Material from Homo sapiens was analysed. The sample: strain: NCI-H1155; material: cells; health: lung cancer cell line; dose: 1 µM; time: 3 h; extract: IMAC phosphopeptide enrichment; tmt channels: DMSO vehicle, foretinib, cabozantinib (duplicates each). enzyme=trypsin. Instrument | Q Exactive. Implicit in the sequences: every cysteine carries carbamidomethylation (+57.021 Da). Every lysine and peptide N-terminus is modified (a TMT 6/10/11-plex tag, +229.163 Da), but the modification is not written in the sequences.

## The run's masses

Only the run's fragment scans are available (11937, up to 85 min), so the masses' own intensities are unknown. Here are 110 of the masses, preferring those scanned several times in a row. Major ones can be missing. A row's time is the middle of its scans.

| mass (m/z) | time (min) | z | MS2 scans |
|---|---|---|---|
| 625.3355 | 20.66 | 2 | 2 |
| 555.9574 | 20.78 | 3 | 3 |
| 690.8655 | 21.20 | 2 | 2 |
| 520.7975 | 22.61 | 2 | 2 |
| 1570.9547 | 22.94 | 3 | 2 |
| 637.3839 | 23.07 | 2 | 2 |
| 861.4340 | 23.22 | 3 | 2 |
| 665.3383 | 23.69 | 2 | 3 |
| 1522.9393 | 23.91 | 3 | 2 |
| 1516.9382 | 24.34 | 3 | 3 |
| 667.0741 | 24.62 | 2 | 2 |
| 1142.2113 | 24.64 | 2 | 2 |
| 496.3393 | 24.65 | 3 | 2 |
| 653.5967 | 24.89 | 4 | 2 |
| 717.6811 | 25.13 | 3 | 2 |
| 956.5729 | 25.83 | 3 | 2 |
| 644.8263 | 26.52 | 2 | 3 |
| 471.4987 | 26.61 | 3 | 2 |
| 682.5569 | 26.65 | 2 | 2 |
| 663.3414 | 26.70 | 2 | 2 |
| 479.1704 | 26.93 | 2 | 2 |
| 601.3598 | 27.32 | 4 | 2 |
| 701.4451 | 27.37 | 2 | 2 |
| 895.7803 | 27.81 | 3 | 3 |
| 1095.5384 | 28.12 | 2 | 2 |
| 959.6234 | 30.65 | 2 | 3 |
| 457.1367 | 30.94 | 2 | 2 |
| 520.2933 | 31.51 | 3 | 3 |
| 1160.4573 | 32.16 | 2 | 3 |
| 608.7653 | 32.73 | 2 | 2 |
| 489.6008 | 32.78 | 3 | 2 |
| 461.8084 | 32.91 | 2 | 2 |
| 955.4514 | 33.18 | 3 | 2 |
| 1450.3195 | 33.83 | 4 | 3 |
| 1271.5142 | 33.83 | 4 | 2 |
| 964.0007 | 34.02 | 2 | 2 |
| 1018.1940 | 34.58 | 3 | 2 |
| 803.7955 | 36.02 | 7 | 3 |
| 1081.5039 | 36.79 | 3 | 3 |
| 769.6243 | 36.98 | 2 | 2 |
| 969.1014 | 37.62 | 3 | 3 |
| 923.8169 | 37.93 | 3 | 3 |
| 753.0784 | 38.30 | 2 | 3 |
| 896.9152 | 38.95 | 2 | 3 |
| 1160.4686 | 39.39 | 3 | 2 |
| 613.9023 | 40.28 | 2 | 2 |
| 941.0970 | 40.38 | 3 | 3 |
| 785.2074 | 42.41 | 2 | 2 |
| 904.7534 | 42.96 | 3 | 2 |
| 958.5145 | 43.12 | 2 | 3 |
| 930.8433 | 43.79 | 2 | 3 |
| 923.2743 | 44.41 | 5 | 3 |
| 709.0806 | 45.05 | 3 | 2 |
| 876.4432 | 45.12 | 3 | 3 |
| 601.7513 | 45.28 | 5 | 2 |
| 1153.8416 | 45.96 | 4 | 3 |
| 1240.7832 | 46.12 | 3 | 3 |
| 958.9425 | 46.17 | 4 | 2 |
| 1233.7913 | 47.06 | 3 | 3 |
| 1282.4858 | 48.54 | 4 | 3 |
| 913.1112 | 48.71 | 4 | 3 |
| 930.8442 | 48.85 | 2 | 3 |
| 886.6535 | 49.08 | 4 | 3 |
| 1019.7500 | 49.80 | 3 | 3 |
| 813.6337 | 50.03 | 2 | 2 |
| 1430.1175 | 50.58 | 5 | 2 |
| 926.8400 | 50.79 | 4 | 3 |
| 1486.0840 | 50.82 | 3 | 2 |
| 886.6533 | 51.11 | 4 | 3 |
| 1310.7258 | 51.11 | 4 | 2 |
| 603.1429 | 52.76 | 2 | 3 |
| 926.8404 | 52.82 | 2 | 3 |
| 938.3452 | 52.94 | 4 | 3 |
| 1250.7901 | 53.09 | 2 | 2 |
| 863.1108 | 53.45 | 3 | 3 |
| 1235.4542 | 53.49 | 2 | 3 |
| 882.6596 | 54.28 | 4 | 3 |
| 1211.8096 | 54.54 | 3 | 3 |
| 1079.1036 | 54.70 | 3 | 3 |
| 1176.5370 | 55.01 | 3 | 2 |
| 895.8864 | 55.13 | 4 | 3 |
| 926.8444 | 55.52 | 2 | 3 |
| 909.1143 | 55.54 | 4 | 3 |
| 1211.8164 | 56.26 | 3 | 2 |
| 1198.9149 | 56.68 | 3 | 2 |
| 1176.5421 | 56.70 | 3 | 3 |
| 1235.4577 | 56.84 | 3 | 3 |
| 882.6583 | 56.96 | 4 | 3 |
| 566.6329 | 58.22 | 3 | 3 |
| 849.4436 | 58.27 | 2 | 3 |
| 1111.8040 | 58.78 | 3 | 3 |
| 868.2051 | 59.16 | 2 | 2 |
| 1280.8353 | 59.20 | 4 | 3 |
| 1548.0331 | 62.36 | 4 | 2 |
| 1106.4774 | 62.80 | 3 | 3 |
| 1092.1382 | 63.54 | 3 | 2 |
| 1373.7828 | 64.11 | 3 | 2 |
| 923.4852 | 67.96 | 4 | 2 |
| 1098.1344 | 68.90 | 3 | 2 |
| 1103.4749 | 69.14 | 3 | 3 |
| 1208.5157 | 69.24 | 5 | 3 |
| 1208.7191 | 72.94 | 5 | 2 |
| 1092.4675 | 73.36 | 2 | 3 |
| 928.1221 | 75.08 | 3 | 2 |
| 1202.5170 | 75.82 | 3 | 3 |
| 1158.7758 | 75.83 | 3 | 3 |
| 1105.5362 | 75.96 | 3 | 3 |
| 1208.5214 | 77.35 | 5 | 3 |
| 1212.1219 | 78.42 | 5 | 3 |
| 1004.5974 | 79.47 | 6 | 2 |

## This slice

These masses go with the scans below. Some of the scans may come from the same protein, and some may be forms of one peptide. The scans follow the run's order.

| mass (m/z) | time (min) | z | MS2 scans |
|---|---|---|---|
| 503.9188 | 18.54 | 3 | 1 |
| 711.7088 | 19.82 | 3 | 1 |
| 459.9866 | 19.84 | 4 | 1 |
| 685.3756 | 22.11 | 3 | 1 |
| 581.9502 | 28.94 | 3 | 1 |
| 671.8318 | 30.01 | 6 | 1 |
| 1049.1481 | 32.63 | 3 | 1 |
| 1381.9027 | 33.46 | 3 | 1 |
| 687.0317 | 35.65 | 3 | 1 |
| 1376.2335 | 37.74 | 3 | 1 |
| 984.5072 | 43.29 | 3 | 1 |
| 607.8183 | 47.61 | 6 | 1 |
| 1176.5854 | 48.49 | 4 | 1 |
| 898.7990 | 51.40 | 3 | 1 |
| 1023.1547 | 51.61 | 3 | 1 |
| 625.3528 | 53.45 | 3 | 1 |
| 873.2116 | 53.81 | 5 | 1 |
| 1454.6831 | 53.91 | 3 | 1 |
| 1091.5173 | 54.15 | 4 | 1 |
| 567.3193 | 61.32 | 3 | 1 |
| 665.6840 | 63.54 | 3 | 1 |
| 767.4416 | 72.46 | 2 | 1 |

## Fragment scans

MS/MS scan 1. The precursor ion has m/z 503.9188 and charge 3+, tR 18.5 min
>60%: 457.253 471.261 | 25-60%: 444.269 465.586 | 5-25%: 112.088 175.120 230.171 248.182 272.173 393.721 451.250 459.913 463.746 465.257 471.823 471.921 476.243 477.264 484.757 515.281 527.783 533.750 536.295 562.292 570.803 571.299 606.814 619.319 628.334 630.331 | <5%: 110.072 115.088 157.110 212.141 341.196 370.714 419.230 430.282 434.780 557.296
Peak annotations: 175.120 [y1 +R] | 272.173 [y2 +P] | 533.750 [y8++] | 444.269 [b2 +VD] | 630.331 [b4 +GE] | 393.721 [b5++ +R] | 536.295 [b7++ +ER] | 157.110 [y1-H2O] | 341.196 [y3-H3PO4] | 484.757 [y8-H3PO4++] | 527.783 [b7-NH3++] | 570.803 [b8-H3PO4++] | 471.261 [prec-H3PO4+++] | 571.299 [int. ERER] | 112.088 [immonium R-NH3] | 230.171 [cleaved tag]
Sequence: VDGERERS(+79.97)PR (very strong)

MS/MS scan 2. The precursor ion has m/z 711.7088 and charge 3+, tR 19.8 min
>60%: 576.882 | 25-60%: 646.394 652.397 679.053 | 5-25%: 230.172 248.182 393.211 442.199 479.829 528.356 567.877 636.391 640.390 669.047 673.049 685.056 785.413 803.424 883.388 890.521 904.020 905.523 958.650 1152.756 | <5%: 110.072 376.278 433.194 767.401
Peak annotations: 376.278 [y1 +K] | 958.650 [y4 +PKQ] | 479.829 [y4++] | 528.356 [y5++ +P] | 1152.756 [y6 +P] | 576.882 [y6++] | 883.388 [b6-H3PO4] | 442.199 [b6-H3PO4++] | 679.053 [prec-H3PO4+++] | 230.172 [cleaved tag]
Sequence: S(+79.97)RSSSS(+79.97)PPPKQK (very weak) or SRS(+79.97)SSS(+79.97)PPPKQK (very weak) or SRSS(+79.97)SS(+79.97)PPPKQK (very weak) or SRSSS(+79.97)S(+79.97)PPPKQK (very weak)
These differ only in where the modification sits.

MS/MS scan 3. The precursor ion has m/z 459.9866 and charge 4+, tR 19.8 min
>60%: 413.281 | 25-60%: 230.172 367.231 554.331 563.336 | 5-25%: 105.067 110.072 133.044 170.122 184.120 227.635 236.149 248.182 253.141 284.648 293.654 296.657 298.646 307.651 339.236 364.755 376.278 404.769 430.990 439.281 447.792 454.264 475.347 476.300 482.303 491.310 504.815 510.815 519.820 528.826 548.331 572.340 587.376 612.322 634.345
Peak annotations: 376.278 [y1 +K] | 475.347 [y2 +V] | 364.755 [y4++ +PR] | 413.281 [y5++ +P] | 612.322 [y9++] | 367.231 [b1 +H] | 184.120 [b1++] | 454.264 [b2 +S] | 227.635 [b2++] | 307.651 [b3++ +C] | 404.769 [y5-NH3++] | 447.792 [y6-H3PO4++] | 491.310 [y7-H3PO4++] | 519.820 [y8-H3PO4++] | 563.336 [y9-H3PO4++] | 298.646 [b3-H2O++] | 339.236 [a1] | 110.072 [immonium H] | 133.044 [immonium C(cam)] | 230.172 [cleaved tag]
Sequence: HSCSGSS(+79.97)PPRVK (strong)

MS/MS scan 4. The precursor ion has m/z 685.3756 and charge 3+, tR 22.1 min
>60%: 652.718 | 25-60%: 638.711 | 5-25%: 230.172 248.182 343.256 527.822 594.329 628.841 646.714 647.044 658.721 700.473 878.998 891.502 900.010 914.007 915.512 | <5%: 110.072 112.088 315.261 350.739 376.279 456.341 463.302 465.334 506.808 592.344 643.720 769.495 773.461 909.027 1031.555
Peak annotations: 700.473 [y4] | 350.739 [y4++] | 343.256 [b1 +L] | 456.341 [b2 +I] | 773.461 [b5 +TSE] | 1031.555 [b7 +EE] | 594.329 [b8++ +R] | 769.495 [y5-H3PO4] | 463.302 [y6-H3PO4++] | 527.822 [y7-H3PO4++] | 592.344 [y8-H3PO4++] | 628.841 [b9-H3PO4++] | 315.261 [a1] | 652.718 [prec-H3PO4+++] | 112.088 [immonium R-NH3] | 230.172 [cleaved tag]
Sequence: LITSEEERS(+79.97)PAKR (very strong)

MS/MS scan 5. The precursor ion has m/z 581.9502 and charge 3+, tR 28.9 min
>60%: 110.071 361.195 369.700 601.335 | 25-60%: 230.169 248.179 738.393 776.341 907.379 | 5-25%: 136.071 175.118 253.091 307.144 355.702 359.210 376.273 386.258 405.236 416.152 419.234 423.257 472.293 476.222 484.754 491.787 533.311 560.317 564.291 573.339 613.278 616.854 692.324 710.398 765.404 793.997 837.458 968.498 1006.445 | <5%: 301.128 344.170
Peak annotations: 175.118 [y1 +R] | 361.195 [y2 +W] | 476.222 [y3 +D] | 613.278 [y4 +H] | 307.144 [y4++] | 776.341 [y5 +Y] | 907.379 [y6 +M] | 1006.445 [y7 +V] | 359.210 [b1 +E] | 472.293 [b2 +I] | 601.335 [b3 +E] | 738.393 [b4 +H] | 369.700 [b4++] | 837.458 [b5 +V] | 419.234 [b5++] | 968.498 [b6 +M] | 484.754 [b6++] | 692.324 [b9++ +YHD] | 344.170 [y2-NH3] | 573.339 [a3] | 710.398 [a4] | 253.091 [int. HD] | 301.128 [int. YH] | 416.152 [int. YHD] | 110.071 [immonium H] | 230.169 [cleaved tag]
Sequence: EIEHVMYHDWR (very strong)

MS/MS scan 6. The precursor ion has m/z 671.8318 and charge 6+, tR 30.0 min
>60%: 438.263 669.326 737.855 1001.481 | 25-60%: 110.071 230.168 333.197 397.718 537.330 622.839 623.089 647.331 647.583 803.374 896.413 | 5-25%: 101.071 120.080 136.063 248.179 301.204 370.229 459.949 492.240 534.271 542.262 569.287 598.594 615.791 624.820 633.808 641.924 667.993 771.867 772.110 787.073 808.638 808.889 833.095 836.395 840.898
Peak annotations: 569.287 [y7++] | 633.808 [y8++ +E] | 669.326 [y9++ +A] | 737.855 [y10++ +H] | 492.240 [y10+++] | 803.374 [y11++ +M] | 896.413 [y12++ +W] | 1001.481 [y14++ +PI] | 667.993 [y14+++] | 787.073 [y15+++ +K] | 301.204 [b1 +A] | 438.263 [b2 +H] | 537.330 [b3 +V] | 333.197 [b4++ +Q] | 397.718 [b5++ +E] | 534.271 [b8-H2O++] | 101.071 [immonium Q] | 110.071 [immonium H] | 120.080 [immonium F] | 230.168 [cleaved tag]
Sequence: AHVQEFGSVDDDHKPIWMHAEEREEMSK as its M+1 isotope (strong)

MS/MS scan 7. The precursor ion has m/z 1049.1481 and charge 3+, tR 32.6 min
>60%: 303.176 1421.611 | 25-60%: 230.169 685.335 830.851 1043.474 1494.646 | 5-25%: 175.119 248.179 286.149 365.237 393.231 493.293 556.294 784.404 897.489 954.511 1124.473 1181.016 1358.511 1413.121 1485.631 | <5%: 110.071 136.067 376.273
Peak annotations: 175.119 [y1 +R] | 303.176 [y2 +Q] | 830.851 [y13++] | 1124.473 [y20++] | 1181.016 [y21++ +L] | 393.231 [b1 +Y] | 556.294 [b2 +Y] | 685.335 [b3 +E] | 784.404 [b4 +V] | 897.489 [b5 +L] | 954.511 [b6 +G] | 286.149 [y2-NH3] | 1413.121 [b23-NH3++] | 365.237 [a1] | 110.071 [immonium H] | 230.169 [cleaved tag]
Sequence: YYEVLGAAATTDYNNNHEGREEDQR as its M+1 isotope (strong)

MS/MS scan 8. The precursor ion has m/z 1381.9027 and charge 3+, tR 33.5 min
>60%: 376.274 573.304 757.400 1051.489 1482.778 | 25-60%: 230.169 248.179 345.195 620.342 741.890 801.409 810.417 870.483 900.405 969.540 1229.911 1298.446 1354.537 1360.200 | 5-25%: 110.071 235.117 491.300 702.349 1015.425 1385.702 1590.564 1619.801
Peak annotations: 376.274 [y1 +K] | 491.300 [y2 +D] | 620.342 [y3 +E] | 757.400 [y4 +H] | 870.483 [y5 +L] | 1482.778 [y11] | 741.890 [y11++] | 810.417 [y12++ +H] | 1051.489 [y16++] | 345.195 [b1 +D] | 573.304 [b3 +LD] | 702.349 [b4 +E] | 801.409 [y12-H2O++] | 900.405 [b6-CH4SO] | 1590.564 [b12-CH4SO] | 235.117 [int. HP] | 110.071 [immonium H] | 230.169 [cleaved tag]
Sequence: DLDEM(+15.99)DDDDDDDDVGDHDDDHPGMEVVLHEDK as its M+2 isotope (strong)

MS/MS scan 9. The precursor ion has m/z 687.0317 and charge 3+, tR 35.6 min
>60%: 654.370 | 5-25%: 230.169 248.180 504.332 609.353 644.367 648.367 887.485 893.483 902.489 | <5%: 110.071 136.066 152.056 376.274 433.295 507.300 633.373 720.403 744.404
Peak annotations: 376.274 [y1 +K] | 433.295 [y2 +G] | 504.332 [y3 +A] | 633.373 [y4 +E] | 720.403 [y5 +S] | 609.353 [y9++] | 744.404 [b6-H3PO4] | 507.300 [b8-H3PO4++] | 654.370 [prec-H3PO4+++] | 230.169 [cleaved tag]
Sequence: SALS(+79.97)SSLRDLSEAGK (very weak) or SALSSS(+79.97)LRDLSEAGK (very weak) or S(+79.97)ALSSSLRDLSEAGK (very weak) or SALSS(+79.97)SLRDLSEAGK (very weak)
These differ only in where the modification sits.

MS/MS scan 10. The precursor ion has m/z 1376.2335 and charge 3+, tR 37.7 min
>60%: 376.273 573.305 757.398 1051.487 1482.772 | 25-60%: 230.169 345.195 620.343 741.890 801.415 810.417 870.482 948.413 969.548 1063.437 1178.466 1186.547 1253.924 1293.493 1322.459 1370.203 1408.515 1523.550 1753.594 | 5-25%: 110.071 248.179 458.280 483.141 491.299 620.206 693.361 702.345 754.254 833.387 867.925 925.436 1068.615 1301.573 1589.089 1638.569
Peak annotations: 376.273 [y1 +K] | 491.299 [y2 +D] | 620.343 [y3 +E] | 757.398 [y4 +H] | 870.482 [y5 +L] | 969.548 [y6 +V] | 1068.615 [y7 +V] | 693.361 [y10++ +GME] | 1482.772 [y11 +P] | 741.890 [y11++] | 810.417 [y12++ +H] | 867.925 [y13++ +D] | 925.436 [y14++ +D] | 1051.487 [y16++ +HD] | 345.195 [b1 +D] | 458.280 [b2 +L] | 573.305 [b3 +D] | 702.345 [b4 +E] | 833.387 [b5 +M] | 948.413 [b6 +D] | 1063.437 [b7 +D] | 1178.466 [b8 +D] | 1293.493 [b9 +D] | 1408.515 [b10 +D] | 1523.550 [b11 +D] | 1638.569 [b12 +D] | 1753.594 [b13 +D] | 1253.924 [b20++] | 1322.459 [b21++ +H] | 801.415 [y12-H2O++] | 1370.203 [prec-NH3+++] | 483.141 [int. DHDD] | 110.071 [immonium H] | 230.169 [cleaved tag]
Sequence: DLDEMDDDDDDDDVGDHDDDHPGMEVVLHEDK as its M+1 isotope (very strong)

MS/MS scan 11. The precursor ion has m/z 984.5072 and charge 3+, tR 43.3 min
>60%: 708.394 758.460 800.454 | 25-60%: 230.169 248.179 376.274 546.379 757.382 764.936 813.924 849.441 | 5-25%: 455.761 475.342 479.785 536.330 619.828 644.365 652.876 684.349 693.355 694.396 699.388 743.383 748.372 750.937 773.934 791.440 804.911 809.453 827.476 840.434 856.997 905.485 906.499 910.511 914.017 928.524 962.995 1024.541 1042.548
Peak annotations: 376.274 [y1 +K] | 475.342 [y2 +V] | 546.379 [y3 +A] | 758.460 [y5 +PD] | 693.355 [b8++] | 757.382 [b9++ +Q] | 813.924 [b10++ +L] | 849.441 [b11++ +A] | 928.524 [y7-H3PO4] | 479.785 [b5-H3PO4++] | 536.330 [b6-H3PO4++] | 619.828 [b7-H2O++] | 644.365 [b8-H3PO4++] | 684.349 [b8-H2O++] | 708.394 [b9-H3PO4++] | 748.372 [b9-H2O++] | 764.936 [b10-H3PO4++] | 804.911 [b10-H2O++] | 800.454 [b11-H3PO4++] | 840.434 [b11-H2O++] | 856.997 [b12-H3PO4++] | 914.017 [b13-H3PO4++] | 827.476 [a3] | 230.169 [cleaved tag]
Sequence: T(+79.97)KSNSLSEQLAINTS(+79.97)PDAVK as its M+1 isotope (weak) or TKSNS(+79.97)LSEQLAINTS(+79.97)PDAVK as its M+1 isotope (very weak) or TKS(+79.97)NSLSEQLAINTS(+79.97)PDAVK as its M+1 isotope (very weak)
These differ only in where the modification sits.

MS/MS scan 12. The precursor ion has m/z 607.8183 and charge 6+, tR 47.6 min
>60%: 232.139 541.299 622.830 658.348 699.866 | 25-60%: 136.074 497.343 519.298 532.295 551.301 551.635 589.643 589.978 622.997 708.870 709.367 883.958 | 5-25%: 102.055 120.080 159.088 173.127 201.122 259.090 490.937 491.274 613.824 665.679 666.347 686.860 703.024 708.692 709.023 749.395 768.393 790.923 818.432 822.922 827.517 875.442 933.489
Peak annotations: 232.139 [y2 +GR] | 519.298 [y7++] | 790.923 [y12++] | 551.301 [y13+++ +A] | 883.958 [y14++ +D] | 589.643 [y14+++] | 933.489 [y15++ +V] | 665.679 [y16+++ +E] | 708.692 [y17+++ +E] | 541.299 [b8++] | 622.830 [b9++ +Y] | 658.348 [b10++ +A] | 708.870 [b11++ +T] | 822.922 [b13++ +VE] | 875.442 [y14-NH3++] | 532.295 [b8-H2O++] | 613.824 [b9-H2O++] | 699.866 [b11-H2O++] | 749.395 [b12-H2O++] | 173.127 [int. VT-CO] | 201.122 [int. VT] | 259.090 [int. EE] | 102.055 [immonium E] | 120.080 [immonium F] | 136.074 [immonium Y] | 551.635 [y13+++ 13C] | 589.978 [y14+++ 13C] | 709.023 [y17+++ 13C] | 709.367 [b11++ 13C]
Sequence: SRGFGFVTYATVEEVDAAMNARPHKVDGR as its M+3 isotope (strong) or SRGFGFVTYATVEEVDAAMN(+0.98)ARPHKVDGR as its M+2 isotope (very weak)
Deamidation and a 13C precursor both add about 1 Da.

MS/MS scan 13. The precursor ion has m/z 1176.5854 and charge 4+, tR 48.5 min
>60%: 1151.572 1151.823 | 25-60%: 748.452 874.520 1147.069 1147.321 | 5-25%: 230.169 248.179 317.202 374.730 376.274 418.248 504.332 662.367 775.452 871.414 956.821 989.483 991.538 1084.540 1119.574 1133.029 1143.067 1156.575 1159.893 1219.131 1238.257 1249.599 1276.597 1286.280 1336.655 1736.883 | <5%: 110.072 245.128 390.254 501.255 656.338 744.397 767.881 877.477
Peak annotations: 376.274 [y1 +K] | 504.332 [y2 +Q] | 748.452 [y4 +PF] | 374.730 [y4++] | 991.538 [y7 +GGE] | 1336.655 [y10 +SEE] | 1736.883 [y14] | 1219.131 [y18++] | 317.202 [b1 +S] | 418.248 [b2 +T] | 662.367 [b4 +PF] | 775.452 [b5 +I] | 874.520 [b6 +V] | 989.483 [b22+++] | 1084.540 [b18-H3PO4++] | 390.254 [a2] | 245.128 [int. PF] | 230.169 [cleaved tag]
Sequence: STPFIVPSS(+79.97)PTEQEGRQDKPMDTSVLSEEGGEPFQK as its M+1 isotope (moderate) or STPFIVPS(+79.97)SPTEQEGRQDKPMDTSVLSEEGGEPFQK as its M+1 isotope (very weak)
These differ only in where the modification sits.

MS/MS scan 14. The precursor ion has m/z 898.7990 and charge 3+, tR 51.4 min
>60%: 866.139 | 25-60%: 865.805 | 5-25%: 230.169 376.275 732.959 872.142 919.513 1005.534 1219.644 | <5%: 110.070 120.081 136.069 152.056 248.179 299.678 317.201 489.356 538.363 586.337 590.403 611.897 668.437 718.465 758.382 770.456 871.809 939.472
Peak annotations: 376.275 [y1 +K] | 489.356 [y2 +L] | 590.403 [y3 +T] | 718.465 [y5 +GA] | 538.363 [y6++ +K] | 611.897 [y7++ +F] | 668.437 [y8++ +L] | 732.959 [y9++ +E] | 919.513 [y12++ +EED] | 1005.534 [y14++ +GD] | 317.201 [b1 +S] | 586.337 [b4-H3PO4] | 758.382 [b6-H3PO4] | 939.472 [b13-H3PO4++] | 865.805 [prec-H3PO4+++] | 120.081 [immonium F] | 230.169 [cleaved tag] | 866.139 [prec-H3PO4+++ 13C]
Sequence: SSLS(+79.97)GDEEDELFKGATLK as its M+1 isotope (weak) or SS(+79.97)LSGDEEDELFKGATLK as its M+1 isotope (weak)
These differ only in where the modification sits.

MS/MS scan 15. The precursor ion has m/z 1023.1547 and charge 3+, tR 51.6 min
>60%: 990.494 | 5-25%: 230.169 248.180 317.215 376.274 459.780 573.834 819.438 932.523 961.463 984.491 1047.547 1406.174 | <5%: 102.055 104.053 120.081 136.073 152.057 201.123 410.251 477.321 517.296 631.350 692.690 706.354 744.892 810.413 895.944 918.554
Peak annotations: 376.274 [y1 +K] | 477.321 [y2 +T] | 317.215 [y3++ +R] | 410.251 [y5++ +AD] | 918.554 [y6 +V] | 459.780 [y6++] | 517.296 [y7++ +D] | 573.834 [y8++ +L] | 631.350 [y9++ +D] | 706.354 [b5] | 819.438 [b6 +L] | 932.523 [b7 +L] | 1047.547 [b8 +D] | 744.892 [y12-H3PO4++] | 810.413 [y13-H3PO4++] | 895.944 [y15-H3PO4++] | 961.463 [y16-H3PO4++] | 201.123 [int. SL] | 104.053 [immonium M] | 230.169 [cleaved tag]
Sequence: SQSSSLLDMGNMS(+79.97)ASDLDVADRTK as its M+1 isotope (weak) or SQSSSLLDMGNMSAS(+79.97)DLDVADRTK as its M+1 isotope (weak)
These differ only in where the modification sits.

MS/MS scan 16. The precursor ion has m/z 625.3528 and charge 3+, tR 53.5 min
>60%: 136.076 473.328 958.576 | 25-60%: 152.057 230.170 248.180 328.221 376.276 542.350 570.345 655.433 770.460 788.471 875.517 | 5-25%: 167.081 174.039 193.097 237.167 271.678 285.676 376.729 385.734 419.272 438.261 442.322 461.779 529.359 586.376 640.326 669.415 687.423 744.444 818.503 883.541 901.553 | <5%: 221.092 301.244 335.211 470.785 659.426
Peak annotations: 376.276 [y1 +K] | 473.328 [y2 +P] | 237.167 [y2++] | 640.326 [y3 +S(+79.97)] | 442.322 [b2 +VI] | 529.359 [b3 +S] | 586.376 [b4 +G] | 687.423 [b5 +T] | 788.471 [b6 +T] | 901.553 [b7 +L] | 958.576 [b8 +G] | 542.350 [y3-H3PO4] | 271.678 [y3-H3PO4++] | 655.433 [y4-H3PO4] | 328.221 [y4-H3PO4++] | 818.503 [y5-H3PO4] | 875.517 [y6-H3PO4] | 438.261 [y6-H3PO4++] | 669.415 [b5-H2O] | 770.460 [b6-H2O] | 883.541 [b7-H2O] | 301.244 [a1] | 659.426 [a5] | 193.097 [int. GY-CO] | 221.092 [int. GY] | 136.076 [immonium Y] | 230.170 [cleaved tag]
Sequence: VISGTTLGYLS(+79.97)PK (very strong)

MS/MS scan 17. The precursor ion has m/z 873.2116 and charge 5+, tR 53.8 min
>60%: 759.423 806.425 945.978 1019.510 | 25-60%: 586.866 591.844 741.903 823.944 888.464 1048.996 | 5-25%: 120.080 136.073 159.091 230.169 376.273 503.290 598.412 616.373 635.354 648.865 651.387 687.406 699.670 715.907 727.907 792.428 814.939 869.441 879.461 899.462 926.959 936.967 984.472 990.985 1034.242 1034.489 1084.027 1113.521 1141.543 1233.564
Peak annotations: 503.290 [y4] | 616.373 [y5 +I] | 687.406 [y6 +A] | 586.866 [y9++ +GKA] | 651.387 [y10++ +E] | 715.907 [y11++ +E] | 759.423 [y12++ +S] | 823.944 [y13++ +E] | 888.464 [y14++ +E] | 945.978 [y15++ +D] | 1019.510 [y16++ +F] | 1084.027 [y17++ +E] | 1141.543 [y18++ +D] | 591.844 [b6++] | 648.865 [b8++ +GG] | 741.903 [b9++ +W] | 806.425 [b10++ +E] | 899.462 [b11++ +W] | 814.939 [y13-H2O++] | 879.461 [y14-H2O++] | 936.967 [y15-H2O++] | 1233.564 [y20-H3PO4++] | 1048.996 [b14-H3PO4++] | 1113.521 [b15-H3PO4++] | 120.080 [immonium F] | 159.091 [immonium W] | 230.169 [cleaved tag]
Sequence: LHKTEDGGWEWS(+79.97)DDEFDEESEEGKAAISQLR as its M+1 isotope (very strong)

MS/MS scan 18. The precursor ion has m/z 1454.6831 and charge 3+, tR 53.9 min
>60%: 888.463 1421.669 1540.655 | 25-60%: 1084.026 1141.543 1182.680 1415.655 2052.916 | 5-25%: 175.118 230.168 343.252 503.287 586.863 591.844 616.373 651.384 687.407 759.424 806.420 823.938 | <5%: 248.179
Peak annotations: 175.118 [y1 +R] | 503.287 [y4 +SQL] | 616.373 [y5 +I] | 687.407 [y6 +A] | 586.863 [y9++ +GKA] | 651.384 [y10++ +E] | 759.424 [y12++ +SE] | 823.938 [y13++ +E] | 888.463 [y14++ +E] | 1084.026 [y17++ +EFD] | 1141.543 [y18++ +D] | 343.252 [b1 +L] | 1182.680 [b6] | 591.844 [b6++] | 806.420 [b10++] | 1421.669 [prec-H3PO4+++] | 230.168 [cleaved tag]
Sequence: LHKTEDGGWEWS(+79.97)DDEFDEESEEGKAAISQLR as its M+1 isotope (strong)

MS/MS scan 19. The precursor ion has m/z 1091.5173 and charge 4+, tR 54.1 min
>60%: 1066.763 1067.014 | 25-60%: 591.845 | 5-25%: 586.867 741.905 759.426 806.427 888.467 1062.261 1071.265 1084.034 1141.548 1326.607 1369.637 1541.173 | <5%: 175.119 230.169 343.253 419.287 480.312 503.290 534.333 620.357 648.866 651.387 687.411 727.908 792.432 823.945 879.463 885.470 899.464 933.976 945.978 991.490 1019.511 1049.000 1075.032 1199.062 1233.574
Peak annotations: 175.119 [y1 +R] | 503.290 [y4 +SQL] | 687.411 [y6 +AI] | 586.867 [y9++ +GKA] | 651.387 [y10++ +E] | 759.426 [y12++ +SE] | 823.945 [y13++ +E] | 888.467 [y14++ +E] | 945.978 [y15++ +D] | 1019.511 [y16++ +F] | 1084.034 [y17++ +E] | 1141.548 [y18++ +D] | 1199.062 [y19++ +D] | 343.253 [b1 +L] | 480.312 [b2 +H] | 419.287 [b3++ +K] | 534.333 [b5++ +TE] | 591.845 [b6++ +D] | 620.357 [b7++ +G] | 648.866 [b8++ +G] | 741.905 [b9++ +W] | 806.427 [b10++ +E] | 899.464 [b11++ +W] | 879.463 [y14-H2O++] | 1075.032 [y17-H2O++] | 1233.574 [y20-H3PO4++] | 1326.607 [y21-H3PO4++] | 933.976 [b12-H3PO4++] | 991.490 [b13-H3PO4++] | 1049.000 [b14-H3PO4++] | 230.169 [cleaved tag]
Sequence: LHKTEDGGWEWS(+79.97)DDEFDEESEEGKAAISQLR as its M+2 isotope (very strong)

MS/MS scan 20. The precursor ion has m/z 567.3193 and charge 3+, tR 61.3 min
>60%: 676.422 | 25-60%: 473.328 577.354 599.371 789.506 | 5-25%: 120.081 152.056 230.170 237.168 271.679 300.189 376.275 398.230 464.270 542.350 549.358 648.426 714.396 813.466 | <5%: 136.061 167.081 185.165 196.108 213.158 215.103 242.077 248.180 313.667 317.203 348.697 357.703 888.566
Peak annotations: 376.275 [y1 +K] | 473.328 [y2 +P] | 237.168 [y2++] | 317.203 [b1 +S] | 464.270 [b2 +F] | 577.354 [b3 +L] | 676.422 [b4 +V] | 789.506 [b5 +I] | 542.350 [y3-H3PO4] | 271.679 [y3-H3PO4++] | 599.371 [y4-H3PO4] | 300.189 [y4-H3PO4++] | 714.396 [y5-H3PO4] | 357.703 [y5-H3PO4++] | 813.466 [y6-H3PO4] | 549.358 [a3] | 648.426 [a4] | 185.165 [int. LV-CO] | 213.158 [int. LV] | 215.103 [int. VD] | 120.081 [immonium F] | 230.170 [cleaved tag]
Sequence: SFLVIVDGS(+79.97)PK (very strong)

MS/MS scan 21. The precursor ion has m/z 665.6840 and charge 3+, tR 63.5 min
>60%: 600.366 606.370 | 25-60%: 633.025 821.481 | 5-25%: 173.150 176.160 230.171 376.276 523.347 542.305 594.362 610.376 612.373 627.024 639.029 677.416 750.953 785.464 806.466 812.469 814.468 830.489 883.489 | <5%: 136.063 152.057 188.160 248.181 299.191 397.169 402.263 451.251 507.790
Peak annotations: 376.276 [y1 +K] | 523.347 [y2 +F] | 610.376 [y3 +S] | 814.468 [y5 +GF] | 397.169 [b1 +S(+79.97)] | 451.251 [b3++ +FK] | 507.790 [b4++ +L] | 677.416 [y8-H3PO4++] | 750.953 [y9-H3PO4++] | 883.489 [b3-H2O] | 402.263 [b3-H3PO4++] | 542.305 [b5-H3PO4++] | 633.025 [prec-H3PO4+++] | 230.171 [cleaved tag]
Sequence: S(+79.97)FKLS(+79.97)GFSFK (very strong)

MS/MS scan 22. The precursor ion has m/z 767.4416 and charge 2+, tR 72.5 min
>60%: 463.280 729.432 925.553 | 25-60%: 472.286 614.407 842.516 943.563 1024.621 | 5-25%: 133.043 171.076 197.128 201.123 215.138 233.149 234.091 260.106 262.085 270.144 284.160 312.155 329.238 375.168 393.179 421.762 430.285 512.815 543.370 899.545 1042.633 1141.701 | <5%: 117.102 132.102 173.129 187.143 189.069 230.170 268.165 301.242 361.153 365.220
Peak annotations: 132.102 [y1 +L] | 233.149 [y2 +T] | 393.179 [y3 +C] | 329.238 [b1 +V] | 430.285 [b2 +T] | 543.370 [b3 +L] | 614.407 [b4 +A] | 729.432 [b5 +D] | 842.516 [b6 +I] | 943.563 [b7 +T] | 1042.633 [b8 +V] | 1141.701 [b9 +V] | 215.138 [y2-H2O] | 375.168 [y3-H2O] | 925.553 [b7-H2O] | 1024.621 [b8-H2O] | 301.242 [a1] | 173.129 [int. TV-CO] | 201.123 [int. TV] | 234.091 [int. CT-CO] | 260.106 [int. VC] | 262.085 [int. CT] | 361.153 [int. VCT] | 133.043 [immonium C(cam)] | 230.170 [cleaved tag]
Sequence: VTLADITVVCTL (very strong)

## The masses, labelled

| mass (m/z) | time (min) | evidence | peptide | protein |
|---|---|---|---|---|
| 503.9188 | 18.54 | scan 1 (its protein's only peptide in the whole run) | VDGERERS(+79.97)PR | RBBP6 (rests on one peptide) |
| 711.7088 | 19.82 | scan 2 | S(+79.97)RSSSS(+79.97)PPPKQK (only a guess) | SRRM2, if the peptide is right |
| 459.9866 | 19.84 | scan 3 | HSCSGSS(+79.97)PPRVK | SRRM2 |
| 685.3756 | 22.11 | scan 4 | LITSEEERS(+79.97)PAKR | TP53BP1 |
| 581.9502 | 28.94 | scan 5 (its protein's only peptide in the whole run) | EIEHVMYHDWR | MRPS34 (rests on one peptide) |
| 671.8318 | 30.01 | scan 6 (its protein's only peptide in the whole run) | AHVQEFGSVDDDHKPIWMHAEEREEMSK as its M+1 isotope | KLC4 (rests on one peptide) |
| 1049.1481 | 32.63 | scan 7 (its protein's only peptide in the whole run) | YYEVLGAAATTDYNNNHEGREEDQR as its M+1 isotope | BAG6 (rests on one peptide) |
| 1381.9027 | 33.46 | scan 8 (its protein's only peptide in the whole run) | DLDEM(+15.99)DDDDDDDDVGDHDDDHPGMEVVLHEDK as its M+2 isotope | EFTUD2 (rests on one peptide) |
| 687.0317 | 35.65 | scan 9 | SALS(+79.97)SSLRDLSEAGK (site uncertain) | IQSEC1 |
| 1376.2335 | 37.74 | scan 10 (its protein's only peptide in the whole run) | DLDEMDDDDDDDDVGDHDDDHPGMEVVLHEDK as its M+1 isotope | EFTUD2 (rests on one peptide) |
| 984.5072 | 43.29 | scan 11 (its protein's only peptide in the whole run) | T(+79.97)KSNSLSEQLAINTS(+79.97)PDAVK as its M+1 isotope (site uncertain) | FKBP15 (rests on one peptide) |
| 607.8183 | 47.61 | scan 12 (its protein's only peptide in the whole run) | SRGFGFVTYATVEEVDAAMNARPHKVDGR as its M+3 isotope | HNRNPA1 (or a close relative) (rests on one peptide) |
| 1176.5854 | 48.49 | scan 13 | STPFIVPSS(+79.97)PTEQEGRQDKPMDTSVLSEEGGEPFQK as its M+1 isotope (site uncertain) | TP53BP1 |
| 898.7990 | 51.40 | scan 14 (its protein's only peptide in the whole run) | SSLS(+79.97)GDEEDELFKGATLK as its M+1 isotope (site uncertain) | FKBP15 (rests on one peptide) |
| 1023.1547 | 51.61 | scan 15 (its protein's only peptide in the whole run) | SQSSSLLDMGNMS(+79.97)ASDLDVADRTK as its M+1 isotope (site uncertain) | EXOC1 (rests on one peptide) |
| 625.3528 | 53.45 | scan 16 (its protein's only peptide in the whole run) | VISGTTLGYLS(+79.97)PK | STAU2 (rests on one peptide) |
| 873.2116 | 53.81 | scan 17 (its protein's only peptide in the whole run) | LHKTEDGGWEWS(+79.97)DDEFDEESEEGKAAISQLR as its M+1 isotope | OXSR1 (rests on one peptide) |
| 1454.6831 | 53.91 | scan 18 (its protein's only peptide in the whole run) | LHKTEDGGWEWS(+79.97)DDEFDEESEEGKAAISQLR as its M+1 isotope | OXSR1 (rests on one peptide) |
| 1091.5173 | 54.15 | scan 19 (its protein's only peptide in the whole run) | LHKTEDGGWEWS(+79.97)DDEFDEESEEGKAAISQLR as its M+2 isotope | OXSR1 (rests on one peptide) |
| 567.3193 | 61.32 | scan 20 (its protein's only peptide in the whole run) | SFLVIVDGS(+79.97)PK | GZF1 (rests on one peptide) |
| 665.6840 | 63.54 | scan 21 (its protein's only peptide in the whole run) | S(+79.97)FKLS(+79.97)GFSFK | MARCKS (rests on one peptide) |
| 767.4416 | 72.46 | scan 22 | VTLADITVVCTL | EEF1G |

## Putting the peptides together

- Scans 4 and 13: 2 peptides of TP53-binding protein 1 (TP53BP1, Q12888). These scans cover residues 372-407 and 1670-1682 of its 1972 residues.
- Scans 11 and 14: 2 peptides of FK506-binding protein 15 (FKBP15, Q5T1M5). These scans cover residues 342-361 and 1161-1178 of its 1219 residues.